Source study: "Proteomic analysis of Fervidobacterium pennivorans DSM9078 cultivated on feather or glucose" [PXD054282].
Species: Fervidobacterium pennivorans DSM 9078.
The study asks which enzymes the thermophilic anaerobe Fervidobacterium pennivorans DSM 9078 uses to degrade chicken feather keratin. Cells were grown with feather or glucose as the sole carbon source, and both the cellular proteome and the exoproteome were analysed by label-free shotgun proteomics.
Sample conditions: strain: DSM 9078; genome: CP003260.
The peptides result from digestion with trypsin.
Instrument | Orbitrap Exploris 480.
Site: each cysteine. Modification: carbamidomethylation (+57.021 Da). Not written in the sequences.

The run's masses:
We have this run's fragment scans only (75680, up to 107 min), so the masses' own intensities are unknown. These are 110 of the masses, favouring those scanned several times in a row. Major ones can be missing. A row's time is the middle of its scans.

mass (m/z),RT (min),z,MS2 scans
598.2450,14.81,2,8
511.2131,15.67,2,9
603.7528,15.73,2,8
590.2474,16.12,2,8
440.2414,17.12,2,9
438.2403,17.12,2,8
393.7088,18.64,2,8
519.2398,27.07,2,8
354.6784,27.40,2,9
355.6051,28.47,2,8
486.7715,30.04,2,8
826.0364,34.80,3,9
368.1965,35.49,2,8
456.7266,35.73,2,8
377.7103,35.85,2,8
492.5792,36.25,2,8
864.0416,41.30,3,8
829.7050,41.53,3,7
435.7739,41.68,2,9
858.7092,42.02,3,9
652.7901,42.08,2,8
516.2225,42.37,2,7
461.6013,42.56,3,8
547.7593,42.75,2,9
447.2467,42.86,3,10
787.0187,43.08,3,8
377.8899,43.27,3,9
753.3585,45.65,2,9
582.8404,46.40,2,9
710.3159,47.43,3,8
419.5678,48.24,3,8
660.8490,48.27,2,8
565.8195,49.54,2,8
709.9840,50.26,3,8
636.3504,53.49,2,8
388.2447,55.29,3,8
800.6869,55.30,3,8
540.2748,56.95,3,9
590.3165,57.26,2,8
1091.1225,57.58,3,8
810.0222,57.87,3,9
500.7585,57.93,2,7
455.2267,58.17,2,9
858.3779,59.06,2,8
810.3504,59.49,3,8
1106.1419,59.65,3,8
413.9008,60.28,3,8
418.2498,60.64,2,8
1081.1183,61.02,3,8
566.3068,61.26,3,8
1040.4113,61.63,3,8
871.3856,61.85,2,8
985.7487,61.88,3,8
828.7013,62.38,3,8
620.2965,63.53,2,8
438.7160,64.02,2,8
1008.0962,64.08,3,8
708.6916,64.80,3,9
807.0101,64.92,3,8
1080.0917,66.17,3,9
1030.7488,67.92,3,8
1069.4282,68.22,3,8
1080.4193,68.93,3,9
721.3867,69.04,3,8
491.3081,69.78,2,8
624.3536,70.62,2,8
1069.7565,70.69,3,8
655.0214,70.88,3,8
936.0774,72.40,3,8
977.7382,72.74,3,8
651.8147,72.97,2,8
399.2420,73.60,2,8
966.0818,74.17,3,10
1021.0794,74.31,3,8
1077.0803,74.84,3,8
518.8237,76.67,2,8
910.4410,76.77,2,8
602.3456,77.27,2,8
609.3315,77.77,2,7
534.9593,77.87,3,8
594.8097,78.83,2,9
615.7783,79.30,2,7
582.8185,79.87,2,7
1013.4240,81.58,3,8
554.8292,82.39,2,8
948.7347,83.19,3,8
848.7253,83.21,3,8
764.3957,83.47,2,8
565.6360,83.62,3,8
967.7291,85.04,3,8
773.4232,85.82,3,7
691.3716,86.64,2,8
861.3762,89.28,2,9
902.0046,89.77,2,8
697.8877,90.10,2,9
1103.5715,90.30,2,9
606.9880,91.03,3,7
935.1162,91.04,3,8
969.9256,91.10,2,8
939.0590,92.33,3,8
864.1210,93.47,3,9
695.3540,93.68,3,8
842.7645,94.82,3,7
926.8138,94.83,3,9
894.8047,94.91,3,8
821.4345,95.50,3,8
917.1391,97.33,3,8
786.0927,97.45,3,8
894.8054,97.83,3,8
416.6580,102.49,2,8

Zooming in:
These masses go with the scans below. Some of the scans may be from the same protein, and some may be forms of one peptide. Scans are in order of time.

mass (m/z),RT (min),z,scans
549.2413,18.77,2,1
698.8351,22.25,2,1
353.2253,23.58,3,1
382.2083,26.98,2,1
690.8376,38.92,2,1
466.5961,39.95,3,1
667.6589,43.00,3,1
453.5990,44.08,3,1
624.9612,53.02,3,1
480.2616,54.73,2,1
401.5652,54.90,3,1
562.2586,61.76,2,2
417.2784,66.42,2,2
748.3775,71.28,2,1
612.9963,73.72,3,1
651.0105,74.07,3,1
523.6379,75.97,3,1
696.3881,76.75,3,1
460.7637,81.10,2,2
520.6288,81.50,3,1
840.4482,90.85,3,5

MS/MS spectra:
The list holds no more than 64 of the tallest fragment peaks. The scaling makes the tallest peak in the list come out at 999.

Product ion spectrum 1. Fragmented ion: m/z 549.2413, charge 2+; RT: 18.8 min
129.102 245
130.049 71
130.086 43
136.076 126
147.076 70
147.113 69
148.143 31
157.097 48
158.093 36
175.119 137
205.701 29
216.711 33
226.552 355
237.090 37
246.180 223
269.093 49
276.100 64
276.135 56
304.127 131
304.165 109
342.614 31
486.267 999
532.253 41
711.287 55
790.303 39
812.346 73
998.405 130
Top hit: VGETYEDER
Certainty: 0.99
From: CBS domain-containing protein (Ferpe_1130, H9UCI8)
Peak annotations:
* 129.102 = a(2)
* 136.076 = Y immonium
* 157.097 = b(2)
* 158.093 = y(1)-NH3
* 175.119 = y(1)
* 304.165 = y(2)
* 711.287 = y(5)
* 812.346 = y(6)
* 998.405 = y(8)

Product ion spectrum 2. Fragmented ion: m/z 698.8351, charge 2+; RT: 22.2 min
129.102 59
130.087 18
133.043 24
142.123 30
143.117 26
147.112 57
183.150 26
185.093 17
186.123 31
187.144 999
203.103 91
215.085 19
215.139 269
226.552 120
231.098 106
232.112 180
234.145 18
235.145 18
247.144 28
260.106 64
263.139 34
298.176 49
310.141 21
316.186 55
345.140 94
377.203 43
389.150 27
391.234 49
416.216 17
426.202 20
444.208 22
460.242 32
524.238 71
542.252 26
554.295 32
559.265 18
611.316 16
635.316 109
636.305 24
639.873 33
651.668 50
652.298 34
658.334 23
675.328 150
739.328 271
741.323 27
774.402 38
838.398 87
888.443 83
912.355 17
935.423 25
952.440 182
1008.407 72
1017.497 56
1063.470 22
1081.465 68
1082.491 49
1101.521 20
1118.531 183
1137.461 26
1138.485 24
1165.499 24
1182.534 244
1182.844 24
Top hit: TITENVSQM[Oxidation]TEK
Certainty: 0.99
From: Asp23/Gls24 family envelope stress response protein (Ferpe_0333, H9UAD1)
Peak annotations:
* 129.102 = y(1)-H2O
* 130.087 = y(1)-NH3
* 147.112 = y(1)
* 187.144 = a(2)
* 203.103 = int. TE-CO
* 215.139 = b(2)
* 231.098 = int. TE
* 298.176 = b(3)-H2O
* 316.186 = b(3)
* 345.140 = int. TEN
* 377.203 = y(3)
* 444.208 = int. TENV
* 460.242 = y(4)-CH4SO
* 524.238 = y(4)
* 559.265 = b(5)
* 652.298 = y(5)
* 658.334 = b(6)
* 675.328 = y(6)-CH4SO
* 739.328 = y(6)
* 774.402 = y(7)-CH4SO
* 838.398 = y(7)
* 888.443 = y(8)-CH4SO
* 935.423 = y(8)-NH3
* 952.440 = y(8)
* 1063.470 = y(9)-H2O
* 1118.531 = y(10)-CH4SO
* 1165.499 = y(10)-NH3
* 1182.534 = y(10)

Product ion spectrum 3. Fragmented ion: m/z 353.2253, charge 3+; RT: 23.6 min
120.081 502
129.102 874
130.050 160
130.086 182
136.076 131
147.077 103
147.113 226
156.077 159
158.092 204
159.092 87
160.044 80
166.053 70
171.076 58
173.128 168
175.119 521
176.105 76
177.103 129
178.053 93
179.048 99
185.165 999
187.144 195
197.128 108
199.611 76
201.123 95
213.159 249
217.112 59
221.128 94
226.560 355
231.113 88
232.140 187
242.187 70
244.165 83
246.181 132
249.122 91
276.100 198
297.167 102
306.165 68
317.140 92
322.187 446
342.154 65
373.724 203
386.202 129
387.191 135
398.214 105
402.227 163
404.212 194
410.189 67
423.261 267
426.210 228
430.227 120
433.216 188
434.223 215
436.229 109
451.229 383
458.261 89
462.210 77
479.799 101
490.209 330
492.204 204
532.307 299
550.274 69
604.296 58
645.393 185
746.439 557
Top hit: VLVTIKQEK
Certainty: 0.99
From: CBS domain-containing protein (Ferpe_1130, H9UCI8)
Peak annotations:
* 129.102 = y(1)-H2O
* 130.086 = y(1)-NH3
* 147.113 = y(1)
* 185.165 = a(2)
* 213.159 = b(2)
* 373.724 = y(6)^2
* 386.202 = y(3)-H2O
* 387.191 = y(3)-NH3
* 404.212 = y(3)
* 423.261 = y(7)^2
* 479.799 = y(8)^2
* 532.307 = y(4)
* 645.393 = y(5)
* 746.439 = y(6)

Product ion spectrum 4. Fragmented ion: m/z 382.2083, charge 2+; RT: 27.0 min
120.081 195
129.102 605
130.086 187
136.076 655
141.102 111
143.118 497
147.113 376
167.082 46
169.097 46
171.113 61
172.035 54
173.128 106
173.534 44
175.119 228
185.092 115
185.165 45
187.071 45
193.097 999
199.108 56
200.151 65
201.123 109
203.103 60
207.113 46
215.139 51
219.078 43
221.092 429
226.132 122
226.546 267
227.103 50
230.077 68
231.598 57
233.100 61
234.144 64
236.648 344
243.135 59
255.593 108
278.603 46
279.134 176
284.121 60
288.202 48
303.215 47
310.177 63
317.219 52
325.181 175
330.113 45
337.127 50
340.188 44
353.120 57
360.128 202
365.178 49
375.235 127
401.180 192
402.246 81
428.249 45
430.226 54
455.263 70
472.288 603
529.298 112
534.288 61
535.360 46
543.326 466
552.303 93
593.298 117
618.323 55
Top hit: GYAPSIR
Certainty: 0.80
From: LexA repressor (lexA, H9UC63), if the peptide is right
Peak annotations:
* 136.076 = Y immonium
* 141.102 = int. AP-CO
* 167.082 = int. PS-H2O
* 169.097 = int. AP
* 173.128 = int. SI-CO
* 175.119 = y(1)
* 185.092 = int. PS
* 193.097 = a(2)
* 201.123 = int. SI
* 221.092 = b(2)
* 236.648 = y(4)^2
* 288.202 = y(2)
* 375.235 = y(3)
* 455.263 = y(4)-NH3
* 472.288 = y(4)
* 543.326 = y(5)

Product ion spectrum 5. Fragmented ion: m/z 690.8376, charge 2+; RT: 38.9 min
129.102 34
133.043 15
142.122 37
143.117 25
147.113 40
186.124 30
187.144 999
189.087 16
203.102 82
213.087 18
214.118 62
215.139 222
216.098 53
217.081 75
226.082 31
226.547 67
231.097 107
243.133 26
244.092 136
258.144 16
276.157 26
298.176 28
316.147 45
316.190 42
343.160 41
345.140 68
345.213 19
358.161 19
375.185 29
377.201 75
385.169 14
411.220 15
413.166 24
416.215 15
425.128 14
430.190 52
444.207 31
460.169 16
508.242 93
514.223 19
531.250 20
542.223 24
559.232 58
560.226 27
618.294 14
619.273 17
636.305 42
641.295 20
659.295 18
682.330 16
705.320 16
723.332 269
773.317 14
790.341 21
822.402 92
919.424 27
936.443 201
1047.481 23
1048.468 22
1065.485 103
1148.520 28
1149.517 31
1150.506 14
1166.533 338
Compared with scan 2, the neutral mass is about 16.00 Da lighter. The peaks in common include that scan's b(2), b(3), y(1) and y(3). Shifted by that mass: that scan's y(4) to 508.242, y(5) to 636.305, y(6) to 723.332, y(7) to 822.402, y(8) to 936.443.
Top hit: TITENVSQMTEK
Certainty: 0.99
From: Asp23/Gls24 family envelope stress response protein (Ferpe_0333, H9UAD1)
Peak annotations:
* 129.102 = y(1)-H2O
* 147.113 = y(1)
* 186.124 = int. NV-CO
* 187.144 = a(2)
* 203.102 = int. TE-CO
* 213.087 = int. TE-H2O
* 214.118 = int. NV
* 215.139 = b(2)
* 216.098 = int. SQ
* 226.082 = int. EN-H2O
* 231.097 = int. TE
* 244.092 = int. EN
* 258.144 = y(2)-H2O
* 276.157 = y(2)
* 298.176 = b(3)-H2O
* 316.190 = b(3)
* 343.160 = int. ENV
* 345.140 = int. TEN
* 377.201 = y(3)
* 430.190 = int. ENVS
* 444.207 = int. TENV
* 508.242 = y(4)
* 618.294 = y(5)-H2O
* 619.273 = y(5)-NH3
* 636.305 = y(5)
* 682.330 = precursor-NH3^2
* 705.320 = y(6)-H2O
* 723.332 = y(6)
* 822.402 = y(7)
* 919.424 = y(8)-NH3
* 936.443 = y(8)
* 1047.481 = y(9)-H2O
* 1048.468 = y(9)-NH3
* 1065.485 = y(9)
* 1148.520 = y(10)-H2O
* 1149.517 = y(10)-NH3
* 1166.533 = y(10)

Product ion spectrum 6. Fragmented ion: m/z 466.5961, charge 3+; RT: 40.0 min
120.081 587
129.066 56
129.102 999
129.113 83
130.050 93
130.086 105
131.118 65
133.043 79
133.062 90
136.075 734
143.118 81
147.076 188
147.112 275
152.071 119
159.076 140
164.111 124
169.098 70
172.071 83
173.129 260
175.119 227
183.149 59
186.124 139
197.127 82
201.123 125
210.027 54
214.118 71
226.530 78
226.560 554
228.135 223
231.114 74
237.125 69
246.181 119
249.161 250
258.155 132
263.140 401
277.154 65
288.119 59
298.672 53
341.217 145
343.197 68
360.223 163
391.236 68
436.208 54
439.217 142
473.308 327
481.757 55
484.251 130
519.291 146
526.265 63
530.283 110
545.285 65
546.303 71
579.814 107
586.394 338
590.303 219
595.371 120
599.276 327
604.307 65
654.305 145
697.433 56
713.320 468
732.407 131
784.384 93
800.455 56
Top hit: RTPEDNVIINVK
Certainty: 0.99
From: Asp23/Gls24 family envelope stress response protein (Ferpe_0333, H9UAD1)
Peak annotations:
* 129.102 = y(1)-H2O
* 129.113 = a(1)
* 130.086 = y(1)-NH3
* 147.112 = y(1)
* 246.181 = y(2)
* 258.155 = b(2)
* 341.217 = int. IIN
* 343.197 = y(3)-NH3
* 360.223 = y(3)
* 473.308 = y(4)
* 484.251 = b(4)
* 586.394 = y(5)
* 599.276 = b(5)
* 713.320 = b(6)

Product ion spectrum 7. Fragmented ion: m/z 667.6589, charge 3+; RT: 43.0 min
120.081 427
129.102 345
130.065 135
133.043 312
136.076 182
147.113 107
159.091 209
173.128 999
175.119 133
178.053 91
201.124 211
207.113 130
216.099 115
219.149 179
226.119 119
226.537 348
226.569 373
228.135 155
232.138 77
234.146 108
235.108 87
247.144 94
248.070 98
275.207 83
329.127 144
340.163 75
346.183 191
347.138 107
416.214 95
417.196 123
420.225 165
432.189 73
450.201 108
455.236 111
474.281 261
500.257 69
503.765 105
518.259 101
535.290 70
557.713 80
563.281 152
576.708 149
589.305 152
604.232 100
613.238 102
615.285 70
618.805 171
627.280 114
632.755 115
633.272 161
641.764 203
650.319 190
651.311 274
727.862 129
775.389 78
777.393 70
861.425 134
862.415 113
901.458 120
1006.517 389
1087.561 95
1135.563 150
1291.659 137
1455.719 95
Top hit: SICSVYGVEPDDKEFKK
Certainty: 0.99
From: Asp23/Gls24 family envelope stress response protein (Ferpe_0333, H9UAD1)
Peak annotations:
* 120.081 = F immonium
* 129.102 = y(1)-H2O
* 133.043 = C(cam) immonium
* 136.076 = Y immonium
* 147.113 = y(1)
* 173.128 = a(2)
* 201.124 = b(2)
* 275.207 = y(2)
* 329.127 = int. CSV-H2O
* 347.138 = int. CSV
* 455.236 = y(7)^2
* 503.765 = y(8)^2
* 727.862 = y(12)^2
* 777.393 = y(13)^2
* 1006.517 = y(8)
* 1135.563 = y(9)
* 1291.659 = y(11)

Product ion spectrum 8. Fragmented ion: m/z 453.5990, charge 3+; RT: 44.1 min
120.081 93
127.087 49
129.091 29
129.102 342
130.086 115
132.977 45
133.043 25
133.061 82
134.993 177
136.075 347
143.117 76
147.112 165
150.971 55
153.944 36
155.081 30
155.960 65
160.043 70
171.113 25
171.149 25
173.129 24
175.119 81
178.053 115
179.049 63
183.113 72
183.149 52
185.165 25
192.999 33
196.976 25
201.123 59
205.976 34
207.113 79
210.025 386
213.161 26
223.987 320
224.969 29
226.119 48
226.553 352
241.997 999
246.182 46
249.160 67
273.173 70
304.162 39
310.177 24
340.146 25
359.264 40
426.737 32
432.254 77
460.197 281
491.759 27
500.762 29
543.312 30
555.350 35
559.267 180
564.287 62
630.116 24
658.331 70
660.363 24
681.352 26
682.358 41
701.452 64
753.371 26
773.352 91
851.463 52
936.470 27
Top hit: RGMDVVDKVLVK
Certainty: 0.99
From: CBS domain-containing protein (Ferpe_1130, H9UCI8)
Peak annotations:
* 129.102 = y(1)-H2O
* 130.086 = y(1)-NH3
* 147.112 = y(1)
* 246.182 = y(2)
* 359.264 = y(3)
* 460.197 = b(4)
* 491.759 = b(9)-H2O^2
* 500.762 = b(9)^2
* 559.267 = b(5)
* 658.331 = b(6)
* 701.452 = y(6)
* 773.352 = b(7)

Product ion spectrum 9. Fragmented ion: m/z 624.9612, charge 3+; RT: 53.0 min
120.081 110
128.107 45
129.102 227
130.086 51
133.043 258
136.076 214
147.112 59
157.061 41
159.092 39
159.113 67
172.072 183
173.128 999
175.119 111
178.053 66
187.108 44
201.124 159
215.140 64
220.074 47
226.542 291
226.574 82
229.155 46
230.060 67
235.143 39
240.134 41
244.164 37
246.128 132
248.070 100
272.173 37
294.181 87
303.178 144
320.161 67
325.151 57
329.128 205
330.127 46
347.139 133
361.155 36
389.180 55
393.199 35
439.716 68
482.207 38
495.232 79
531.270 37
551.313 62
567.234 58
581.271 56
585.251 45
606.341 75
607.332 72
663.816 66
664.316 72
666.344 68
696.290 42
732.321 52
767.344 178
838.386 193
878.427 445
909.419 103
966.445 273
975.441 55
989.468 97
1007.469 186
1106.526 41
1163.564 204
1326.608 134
Against scan 7, this peptide measures about 128.09 Da lighter. Recurring here: scan 7's b(2) and y(1). Shifted by that mass, divided by the ion's charge: scan 7's y(8) to 878.427 (y(7) here), y(8)^2 to 439.716 (y(7)^2 here), y(9) to 1007.469 (y(8) here), y(11) to 1163.564 (y(10) here), y(12)^2 to 663.816 (y(11)^2 here).
Top hit: SICSVYGVEPDDKEFK
Certainty: 0.99
From: Asp23/Gls24 family envelope stress response protein (Ferpe_0333, H9UAD1)
Peak annotations:
* 120.081 = F immonium
* 129.102 = y(1)-H2O
* 130.086 = y(1)-NH3
* 133.043 = C(cam) immonium
* 136.076 = Y immonium
* 147.112 = y(1)
* 159.113 = int. SV-CO
* 173.128 = a(2)
* 187.108 = int. SV
* 201.124 = b(2)
* 220.074 = int. CS-CO
* 230.060 = int. CS-H2O
* 248.070 = int. CS
* 294.181 = y(2)
* 320.161 = int. VYG
* 329.128 = int. CSV-H2O
* 347.139 = int. CSV
* 361.155 = b(3)
* 439.716 = y(7)^2
* 495.232 = y(8)-H2O^2
* 551.313 = y(4)
* 585.251 = int. PDDKE
* 663.816 = y(11)^2
* 664.316 = y(11)^2 isotope
* 666.344 = y(5)
* 732.321 = int. PDDKEF
* 767.344 = b(7)
* 878.427 = y(7)
* 989.468 = y(8)-H2O
* 1007.469 = y(8)
* 1106.526 = y(9)
* 1163.564 = y(10)
* 1326.608 = y(11)

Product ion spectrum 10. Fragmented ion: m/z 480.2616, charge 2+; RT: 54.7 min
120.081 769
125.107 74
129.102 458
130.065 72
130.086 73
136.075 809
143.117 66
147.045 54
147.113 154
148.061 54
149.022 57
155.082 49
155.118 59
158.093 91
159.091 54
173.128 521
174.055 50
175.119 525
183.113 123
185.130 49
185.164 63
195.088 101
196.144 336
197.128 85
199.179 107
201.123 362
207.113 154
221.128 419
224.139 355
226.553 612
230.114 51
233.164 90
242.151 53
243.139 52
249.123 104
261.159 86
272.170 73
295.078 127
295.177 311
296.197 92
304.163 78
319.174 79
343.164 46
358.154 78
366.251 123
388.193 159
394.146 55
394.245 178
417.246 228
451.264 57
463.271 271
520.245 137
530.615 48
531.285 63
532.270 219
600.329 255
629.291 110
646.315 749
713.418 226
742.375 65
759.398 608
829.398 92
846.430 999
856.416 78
Top hit: LSLNDIER
Certainty: 0.99
From: CBS domain-containing protein (Ferpe_1130, H9UCI8)
Peak annotations:
* 158.093 = y(1)-NH3
* 173.128 = a(2)
* 175.119 = y(1)
* 183.113 = b(2)-H2O
* 201.123 = b(2)
* 296.197 = b(3)-H2O
* 304.163 = y(2)
* 417.246 = y(3)
* 532.270 = y(4)
* 629.291 = y(5)-NH3
* 646.315 = y(5)
* 742.375 = y(6)-NH3
* 759.398 = y(6)
* 829.398 = y(7)-NH3
* 846.430 = y(7)

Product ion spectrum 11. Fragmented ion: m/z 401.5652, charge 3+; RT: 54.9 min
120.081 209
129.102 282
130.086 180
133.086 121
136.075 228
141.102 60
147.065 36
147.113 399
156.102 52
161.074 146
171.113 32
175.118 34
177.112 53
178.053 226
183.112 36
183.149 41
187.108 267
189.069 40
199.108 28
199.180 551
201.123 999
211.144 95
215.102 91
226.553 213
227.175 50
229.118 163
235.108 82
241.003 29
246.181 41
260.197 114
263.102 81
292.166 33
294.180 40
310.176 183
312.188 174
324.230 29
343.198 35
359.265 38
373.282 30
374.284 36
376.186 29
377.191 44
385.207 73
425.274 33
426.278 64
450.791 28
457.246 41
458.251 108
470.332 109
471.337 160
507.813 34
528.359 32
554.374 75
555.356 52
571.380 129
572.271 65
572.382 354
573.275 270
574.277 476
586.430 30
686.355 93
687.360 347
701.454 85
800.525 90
Against scan 8, the neutral mass is about 156.10 Da lighter. Recurring here: that scan's y(1), y(2), y(3) and y(6).
Top hit: GMDVVDKVLVK
Certainty: 0.90
From: CBS domain-containing protein (Ferpe_1130, H9UCI8)
Peak annotations:
* 129.102 = y(1)-H2O
* 130.086 = y(1)-NH3
* 147.113 = y(1)
* 161.074 = a(2)
* 189.069 = b(2)
* 246.181 = y(2)
* 359.265 = y(3)
* 507.813 = y(9)^2
* 586.430 = y(5)
* 701.454 = y(6)
* 800.525 = y(7)

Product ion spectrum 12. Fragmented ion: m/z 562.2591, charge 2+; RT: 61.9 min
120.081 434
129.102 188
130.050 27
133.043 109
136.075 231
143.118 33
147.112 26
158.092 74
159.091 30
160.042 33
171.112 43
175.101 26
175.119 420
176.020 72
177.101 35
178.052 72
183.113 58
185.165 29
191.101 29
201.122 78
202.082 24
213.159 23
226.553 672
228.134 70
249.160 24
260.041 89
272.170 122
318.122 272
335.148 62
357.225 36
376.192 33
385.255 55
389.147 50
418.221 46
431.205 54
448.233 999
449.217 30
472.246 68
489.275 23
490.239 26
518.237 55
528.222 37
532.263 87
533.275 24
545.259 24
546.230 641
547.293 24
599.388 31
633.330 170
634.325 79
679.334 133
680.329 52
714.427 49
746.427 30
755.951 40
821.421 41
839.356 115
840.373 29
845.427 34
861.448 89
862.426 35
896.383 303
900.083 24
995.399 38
Top hit: unknown

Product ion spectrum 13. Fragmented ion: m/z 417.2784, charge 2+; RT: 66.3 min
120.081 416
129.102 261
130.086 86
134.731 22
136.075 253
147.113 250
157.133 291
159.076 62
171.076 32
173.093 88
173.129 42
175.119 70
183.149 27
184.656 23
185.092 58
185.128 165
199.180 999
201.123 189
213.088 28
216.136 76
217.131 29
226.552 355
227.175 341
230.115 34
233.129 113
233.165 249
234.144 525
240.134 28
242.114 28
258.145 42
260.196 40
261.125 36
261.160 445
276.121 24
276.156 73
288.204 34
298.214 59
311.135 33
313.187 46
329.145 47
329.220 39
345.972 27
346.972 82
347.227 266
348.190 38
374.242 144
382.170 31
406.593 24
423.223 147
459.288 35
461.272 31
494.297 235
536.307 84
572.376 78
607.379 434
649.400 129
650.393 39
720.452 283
Top hit: IIIFISK
Certainty: 0.99
From: CBS domain-containing protein (Ferpe_1130, H9UCI8)
Peak annotations:
* 120.081 = F immonium
* 129.102 = y(1)-H2O
* 130.086 = y(1)-NH3
* 147.113 = y(1)
* 173.129 = int. IS-CO
* 199.180 = a(2)
* 201.123 = int. IS
* 216.136 = y(2)-H2O
* 227.175 = b(2)
* 233.165 = int. IF-CO
* 234.144 = y(2)
* 261.160 = int. IF
* 329.220 = y(3)-H2O
* 347.227 = y(3)
* 348.190 = int. FIS
* 374.242 = int. IIF
* 461.272 = int. IFIS
* 494.297 = y(4)
* 607.379 = y(5)

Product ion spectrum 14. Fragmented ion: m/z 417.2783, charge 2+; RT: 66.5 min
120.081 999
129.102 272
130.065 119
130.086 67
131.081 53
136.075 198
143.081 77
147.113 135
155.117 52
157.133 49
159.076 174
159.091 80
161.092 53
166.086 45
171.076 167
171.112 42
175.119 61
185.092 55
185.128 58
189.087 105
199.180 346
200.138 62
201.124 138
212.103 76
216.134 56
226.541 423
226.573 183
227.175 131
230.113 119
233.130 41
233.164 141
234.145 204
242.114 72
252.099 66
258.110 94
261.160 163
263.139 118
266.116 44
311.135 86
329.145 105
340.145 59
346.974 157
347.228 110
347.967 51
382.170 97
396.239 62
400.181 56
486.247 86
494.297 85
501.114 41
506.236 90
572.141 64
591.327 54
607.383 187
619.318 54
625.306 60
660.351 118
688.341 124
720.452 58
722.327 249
Same precursor as scan 13 and at about the same time. Shared peaks include scan 13's b(2), y(1), y(2), y(3), y(4) and y(5).
Top hit: IIIFISK
Certainty: 0.99
From: CBS domain-containing protein (Ferpe_1130, H9UCI8)
Peak annotations:
* 120.081 = F immonium
* 129.102 = y(1)-H2O
* 130.086 = y(1)-NH3
* 147.113 = y(1)
* 199.180 = a(2)
* 216.134 = y(2)-H2O
* 227.175 = b(2)
* 234.145 = y(2)
* 347.228 = y(3)
* 494.297 = y(4)
* 607.383 = y(5)

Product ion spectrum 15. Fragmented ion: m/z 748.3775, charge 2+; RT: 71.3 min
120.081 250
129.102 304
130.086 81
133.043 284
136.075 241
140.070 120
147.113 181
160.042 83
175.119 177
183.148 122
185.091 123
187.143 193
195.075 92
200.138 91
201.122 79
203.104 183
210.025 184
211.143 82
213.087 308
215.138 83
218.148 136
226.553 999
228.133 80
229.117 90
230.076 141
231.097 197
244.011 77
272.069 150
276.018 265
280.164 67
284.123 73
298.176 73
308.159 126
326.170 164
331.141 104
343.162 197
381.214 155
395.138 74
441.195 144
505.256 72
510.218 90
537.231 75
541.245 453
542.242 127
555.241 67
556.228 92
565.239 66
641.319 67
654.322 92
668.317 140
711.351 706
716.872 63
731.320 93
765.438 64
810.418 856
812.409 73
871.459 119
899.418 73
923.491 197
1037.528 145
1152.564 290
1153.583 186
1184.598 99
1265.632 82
Top hit: ETIDNIVGICYAK
Certainty: 0.99
From: CBS domain-containing protein (Ferpe_1130, H9UCI8)
Peak annotations:
* 129.102 = y(1)-H2O
* 130.086 = y(1)-NH3
* 133.043 = C(cam) immonium
* 136.075 = Y immonium
* 147.113 = y(1)
* 187.143 = int. TI-CO
* 200.138 = y(2)-H2O
* 201.122 = y(2)-NH3
* 203.104 = a(2)
* 213.087 = b(2)-H2O
* 215.138 = int. TI
* 218.148 = y(2)
* 228.133 = int. NI
* 229.117 = int. ID
* 230.076 = int. DN
* 231.097 = b(2)
* 326.170 = b(3)-H2O
* 331.141 = int. GIC
* 343.162 = int. IDN
* 381.214 = y(3)
* 395.138 = int. CYA
* 441.195 = b(4)-H2O
* 541.245 = y(4)
* 555.241 = b(5)-H2O
* 556.228 = b(5)-NH3
* 654.322 = y(5)
* 668.317 = b(6)-H2O
* 711.351 = y(6)
* 810.418 = y(7)
* 923.491 = y(8)
* 1037.528 = y(9)
* 1152.564 = y(10)
* 1265.632 = y(11)

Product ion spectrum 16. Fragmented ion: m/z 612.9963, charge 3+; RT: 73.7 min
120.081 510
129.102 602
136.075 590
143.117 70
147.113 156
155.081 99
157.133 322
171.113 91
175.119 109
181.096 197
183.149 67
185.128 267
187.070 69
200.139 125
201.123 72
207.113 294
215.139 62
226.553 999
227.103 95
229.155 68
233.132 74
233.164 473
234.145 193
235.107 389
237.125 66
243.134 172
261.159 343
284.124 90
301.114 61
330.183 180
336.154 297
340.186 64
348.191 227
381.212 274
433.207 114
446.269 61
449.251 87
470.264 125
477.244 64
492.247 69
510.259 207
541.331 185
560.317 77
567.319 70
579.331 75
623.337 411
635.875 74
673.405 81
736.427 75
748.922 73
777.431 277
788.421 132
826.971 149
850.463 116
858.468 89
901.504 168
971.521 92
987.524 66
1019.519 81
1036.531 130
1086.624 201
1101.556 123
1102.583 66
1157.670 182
Top hit: VKLEAPYGENILEFSK
Certainty: 0.99
From: Asp23/Gls24 family envelope stress response protein (Ferpe_0333, H9UAD1)
Peak annotations:
* 120.081 = F immonium
* 129.102 = y(1)-H2O
* 136.075 = Y immonium
* 147.113 = y(1)
* 234.145 = y(2)
* 301.114 = int. GEN
* 381.212 = y(3)
* 470.264 = int. ENIL
* 492.247 = y(4)-H2O
* 510.259 = y(4)
* 541.331 = b(5)
* 623.337 = y(5)
* 736.427 = y(6)
* 850.463 = y(7)
* 858.468 = b(8)
* 987.524 = b(9)
* 1019.519 = y(9)-NH3
* 1036.531 = y(9)
* 1101.556 = b(10)

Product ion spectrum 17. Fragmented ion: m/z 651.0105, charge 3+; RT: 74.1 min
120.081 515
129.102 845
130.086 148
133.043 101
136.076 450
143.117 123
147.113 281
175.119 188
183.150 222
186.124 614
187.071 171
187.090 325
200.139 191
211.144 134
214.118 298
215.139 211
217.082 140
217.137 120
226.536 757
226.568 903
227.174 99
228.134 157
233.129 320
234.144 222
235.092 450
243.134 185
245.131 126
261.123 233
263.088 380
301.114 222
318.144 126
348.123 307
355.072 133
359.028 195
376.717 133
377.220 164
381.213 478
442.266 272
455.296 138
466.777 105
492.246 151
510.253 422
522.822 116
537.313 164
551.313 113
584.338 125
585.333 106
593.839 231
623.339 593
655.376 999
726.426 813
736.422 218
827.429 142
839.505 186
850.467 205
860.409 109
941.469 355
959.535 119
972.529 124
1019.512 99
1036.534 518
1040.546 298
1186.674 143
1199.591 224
Compared with scan 16, the neutral mass is about 114.04 Da heavier. Recurring here: scan 16's y(1), y(2), y(3), y(4), y(5), y(6), y(7) and y(9). Shifted by that mass: that scan's b(5) to 655.376 (b(6) here).
Top hit: NVKLEAPYGENILEFSK
Certainty: 0.99
From: Asp23/Gls24 family envelope stress response protein (Ferpe_0333, H9UAD1)
Peak annotations:
* 120.081 = F immonium
* 129.102 = y(1)-H2O
* 130.086 = y(1)-NH3
* 136.076 = Y immonium
* 147.113 = y(1)
* 186.124 = a(2)
* 214.118 = b(2)
* 234.144 = y(2)
* 301.114 = int. GEN
* 318.144 = int. PYG
* 376.717 = b(7)^2
* 381.213 = y(3)
* 442.266 = int. KLEA
* 455.296 = b(4)
* 492.246 = y(4)-H2O
* 510.253 = y(4)
* 584.338 = b(5)
* 623.339 = y(5)
* 655.376 = b(6)
* 736.422 = y(6)
* 850.467 = y(7)
* 1019.512 = y(9)-NH3
* 1036.534 = y(9)
* 1199.591 = y(10)

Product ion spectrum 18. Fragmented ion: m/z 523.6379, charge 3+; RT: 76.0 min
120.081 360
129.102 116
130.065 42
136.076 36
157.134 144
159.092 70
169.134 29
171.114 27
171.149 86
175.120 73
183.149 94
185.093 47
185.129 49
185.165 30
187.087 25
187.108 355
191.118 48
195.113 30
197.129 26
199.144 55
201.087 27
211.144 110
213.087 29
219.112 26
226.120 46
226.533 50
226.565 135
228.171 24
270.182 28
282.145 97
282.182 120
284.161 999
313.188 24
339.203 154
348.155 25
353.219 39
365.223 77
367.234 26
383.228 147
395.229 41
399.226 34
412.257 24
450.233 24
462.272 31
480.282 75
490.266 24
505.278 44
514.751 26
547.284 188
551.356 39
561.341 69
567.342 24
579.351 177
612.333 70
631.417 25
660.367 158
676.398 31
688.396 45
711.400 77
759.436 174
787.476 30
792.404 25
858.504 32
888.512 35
Top hit: VVEAVNVVVIGVSER
Certainty: 0.99
From: Asp23/Gls24 family envelope stress response protein (Ferpe_0333, H9UAD1)
Peak annotations:
* 171.149 = a(2)
* 175.120 = y(1)
* 199.144 = b(2)
* 399.226 = b(4)
* 480.282 = b(5)-H2O
* 490.266 = y(4)
* 547.284 = y(5)
* 612.333 = b(6)
* 660.367 = y(6)
* 711.400 = b(7)
* 759.436 = y(7)
* 858.504 = y(8)

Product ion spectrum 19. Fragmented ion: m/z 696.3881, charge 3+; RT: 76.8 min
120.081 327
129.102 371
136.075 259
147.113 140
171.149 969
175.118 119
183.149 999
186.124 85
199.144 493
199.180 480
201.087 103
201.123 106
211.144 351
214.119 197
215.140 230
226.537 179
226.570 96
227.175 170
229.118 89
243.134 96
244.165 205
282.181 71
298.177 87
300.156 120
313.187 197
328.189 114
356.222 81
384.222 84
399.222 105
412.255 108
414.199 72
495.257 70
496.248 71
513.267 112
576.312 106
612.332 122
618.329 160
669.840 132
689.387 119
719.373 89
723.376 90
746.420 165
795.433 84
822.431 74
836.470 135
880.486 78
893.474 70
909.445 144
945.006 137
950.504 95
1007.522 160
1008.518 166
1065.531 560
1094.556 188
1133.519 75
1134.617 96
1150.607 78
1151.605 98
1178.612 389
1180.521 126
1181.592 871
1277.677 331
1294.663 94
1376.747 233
Relative to scan 18, this peptide measures about 518.25 Da heavier. The peaks in common include that scan's b(2), b(4) and b(6). Moved by the same mass: that scan's y(4) to 1008.518 (y(8) here), y(5) to 1065.531 (y(9) here), y(6) to 1178.612 (y(10) here), y(7) to 1277.677 (y(11) here), y(8) to 1376.747 (y(12) here).
Top hit: VVEAVNVVVIGVSEREFNK
Certainty: 0.99
From: Asp23/Gls24 family envelope stress response protein (Ferpe_0333, H9UAD1)
Peak annotations:
* 120.081 = F immonium
* 129.102 = y(1)-H2O
* 147.113 = y(1)
* 171.149 = a(2)
* 199.144 = b(2)
* 300.156 = int. VEA
* 313.187 = int. VNV
* 328.189 = b(3)
* 384.222 = int. AVNV
* 399.222 = b(4)
* 412.255 = int. VNVV
* 414.199 = int. EAVN
* 496.248 = y(8)-NH3^2
* 612.332 = b(6)
* 795.433 = y(14)^2
* 880.486 = y(16)^2
* 909.445 = y(7)
* 945.006 = y(17)^2
* 1008.518 = y(8)
* 1065.531 = y(9)
* 1178.612 = y(10)
* 1277.677 = y(11)
* 1376.747 = y(12)

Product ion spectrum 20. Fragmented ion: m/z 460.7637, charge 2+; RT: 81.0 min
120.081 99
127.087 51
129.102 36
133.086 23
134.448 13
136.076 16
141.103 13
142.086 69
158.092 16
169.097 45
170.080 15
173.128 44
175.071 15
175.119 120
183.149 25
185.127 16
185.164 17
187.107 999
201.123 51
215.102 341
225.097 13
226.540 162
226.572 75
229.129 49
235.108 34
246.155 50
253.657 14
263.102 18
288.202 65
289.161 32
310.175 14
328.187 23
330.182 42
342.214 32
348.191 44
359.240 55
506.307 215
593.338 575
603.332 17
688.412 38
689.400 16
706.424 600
Top hit: DVLSFIAR
Certainty: 0.99
From: CBS domain-containing protein (Ferpe_1130, H9UCI8)
Peak annotations:
* 120.081 = F immonium
* 158.092 = y(1)-NH3
* 173.128 = int. LS-CO
* 175.119 = y(1)
* 185.127 = int. IA
* 187.107 = a(2)
* 201.123 = int. LS
* 215.102 = b(2)
* 229.129 = y(2)-NH3
* 235.108 = int. SF
* 246.155 = y(2)
* 253.657 = y(4)^2
* 310.175 = b(3)-H2O
* 328.187 = b(3)
* 330.182 = int. LSF-H2O
* 342.214 = y(3)-NH3
* 348.191 = int. LSF
* 359.240 = y(3)
* 506.307 = y(4)
* 593.338 = y(5)
* 688.412 = y(6)-H2O
* 689.400 = y(6)-NH3
* 706.424 = y(6)

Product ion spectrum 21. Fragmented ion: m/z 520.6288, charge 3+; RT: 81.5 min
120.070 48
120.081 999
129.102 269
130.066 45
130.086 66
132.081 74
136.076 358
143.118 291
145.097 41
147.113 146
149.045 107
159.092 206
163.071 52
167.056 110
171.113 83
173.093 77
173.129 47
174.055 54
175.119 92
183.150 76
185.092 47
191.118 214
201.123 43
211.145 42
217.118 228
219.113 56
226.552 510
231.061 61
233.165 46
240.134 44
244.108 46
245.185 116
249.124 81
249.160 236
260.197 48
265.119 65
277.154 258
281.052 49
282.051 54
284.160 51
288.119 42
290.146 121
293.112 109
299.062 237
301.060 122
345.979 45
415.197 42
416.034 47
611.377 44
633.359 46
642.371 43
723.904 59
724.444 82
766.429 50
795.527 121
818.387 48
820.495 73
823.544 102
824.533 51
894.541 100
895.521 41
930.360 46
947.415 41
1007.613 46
Top hit: IYEFIKEYITIK
Certainty: 0.99
From: LexA repressor (lexA, H9UC63)
Peak annotations:
* 120.081 = F immonium
* 129.102 = y(1)-H2O
* 130.086 = y(1)-NH3
* 136.076 = Y immonium
* 147.113 = y(1)
* 249.160 = a(2)
* 260.197 = y(2)
* 277.154 = b(2)
* 633.359 = y(10)-H2O^2
* 642.371 = y(10)^2
* 723.904 = y(11)^2
* 766.429 = y(6)
* 894.541 = y(7)
* 1007.613 = y(8)

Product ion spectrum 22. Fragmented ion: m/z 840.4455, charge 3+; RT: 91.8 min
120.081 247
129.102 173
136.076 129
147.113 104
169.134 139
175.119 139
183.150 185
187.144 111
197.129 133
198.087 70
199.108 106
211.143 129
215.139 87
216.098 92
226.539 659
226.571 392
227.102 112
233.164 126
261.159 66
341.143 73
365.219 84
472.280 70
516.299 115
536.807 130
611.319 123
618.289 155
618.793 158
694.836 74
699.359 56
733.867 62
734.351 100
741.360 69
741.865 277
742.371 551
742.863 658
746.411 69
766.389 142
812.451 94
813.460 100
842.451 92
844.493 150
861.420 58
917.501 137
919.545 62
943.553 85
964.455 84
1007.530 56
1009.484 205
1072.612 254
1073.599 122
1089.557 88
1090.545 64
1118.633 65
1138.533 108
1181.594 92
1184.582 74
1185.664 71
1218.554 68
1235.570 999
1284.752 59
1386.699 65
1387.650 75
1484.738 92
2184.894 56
Top hit: FILKDNLVELVPENESYPIMR
Certainty: 0.99
From: LexA repressor (lexA, H9UC63)
Peak annotations:
* 120.081 = F immonium
* 136.076 = Y immonium
* 175.119 = y(1)
* 233.164 = a(2)
* 261.159 = b(2)
* 341.143 = int. PEN
* 472.280 = b(8)^2
* 516.299 = y(4)
* 536.807 = b(9)^2
* 618.289 = y(10)^2
* 618.793 = y(10)^2 isotope
* 766.389 = y(6)
* 844.493 = b(7)
* 943.553 = b(8)
* 1009.484 = y(8)
* 1072.612 = b(9)
* 1138.533 = y(9)
* 1185.664 = b(10)
* 1218.554 = y(10)-NH3
* 1235.570 = y(10)
* 1284.752 = b(11)

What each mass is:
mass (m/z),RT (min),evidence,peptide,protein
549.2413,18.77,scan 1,VGETYEDER,CBS domain-containing protein (H9UCI8)
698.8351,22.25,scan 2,TITENVSQM[Oxidation]TEK,Asp23/Gls24 family envelope stress response protein (H9UAD1)
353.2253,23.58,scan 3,VLVTIKQEK,CBS domain-containing protein (H9UCI8)
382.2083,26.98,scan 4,GYAPSIR (uncertain),"lexA, if the peptide is right"
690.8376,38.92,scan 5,TITENVSQMTEK,Asp23/Gls24 family envelope stress response protein (H9UAD1)
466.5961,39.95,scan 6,RTPEDNVIINVK,Asp23/Gls24 family envelope stress response protein (H9UAD1)
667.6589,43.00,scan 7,SICSVYGVEPDDKEFKK,Asp23/Gls24 family envelope stress response protein (H9UAD1)
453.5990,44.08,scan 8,RGMDVVDKVLVK,CBS domain-containing protein (H9UCI8)
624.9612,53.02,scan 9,SICSVYGVEPDDKEFK,Asp23/Gls24 family envelope stress response protein (H9UAD1)
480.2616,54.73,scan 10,LSLNDIER,CBS domain-containing protein (H9UCI8)
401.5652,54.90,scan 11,GMDVVDKVLVK,CBS domain-containing protein (H9UCI8)
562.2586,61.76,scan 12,unknown,-
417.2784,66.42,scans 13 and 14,IIIFISK,CBS domain-containing protein (H9UCI8)
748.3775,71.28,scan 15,ETIDNIVGICYAK,CBS domain-containing protein (H9UCI8)
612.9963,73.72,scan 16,VKLEAPYGENILEFSK,Asp23/Gls24 family envelope stress response protein (H9UAD1)
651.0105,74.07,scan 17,NVKLEAPYGENILEFSK,Asp23/Gls24 family envelope stress response protein (H9UAD1)
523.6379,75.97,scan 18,VVEAVNVVVIGVSER,Asp23/Gls24 family envelope stress response protein (H9UAD1)
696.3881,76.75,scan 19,VVEAVNVVVIGVSEREFNK,Asp23/Gls24 family envelope stress response protein (H9UAD1)
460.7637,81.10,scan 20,DVLSFIAR,CBS domain-containing protein (H9UCI8)
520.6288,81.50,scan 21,IYEFIKEYITIK,lexA
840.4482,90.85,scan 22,FILKDNLVELVPENESYPIMR,lexA

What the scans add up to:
- Scans 1, 3, 8, 10, 11, 13, 14, 15 and 20: 8 peptides of CBS domain-containing protein (Ferpe_1130, H9UCI8). These scans cover residues 133-139, 246-278, 360-367, 395-403 and 419-427 of its 442 residues.
- Scans 2, 5, 6, 7, 9, 16, 17, 18 and 19: 8 peptides of Asp23/Gls24 family envelope stress response protein (Ferpe_0333, H9UAD1). These scans cover residues 18-34, 43-68 and 73-103 of its 105 residues.
- Scans 21 and 22: 2 peptides of LexA repressor (lexA, H9UC63). These scans cover residues 11-22 and 158-178 of its 198 residues. Scan 4 may belong here too.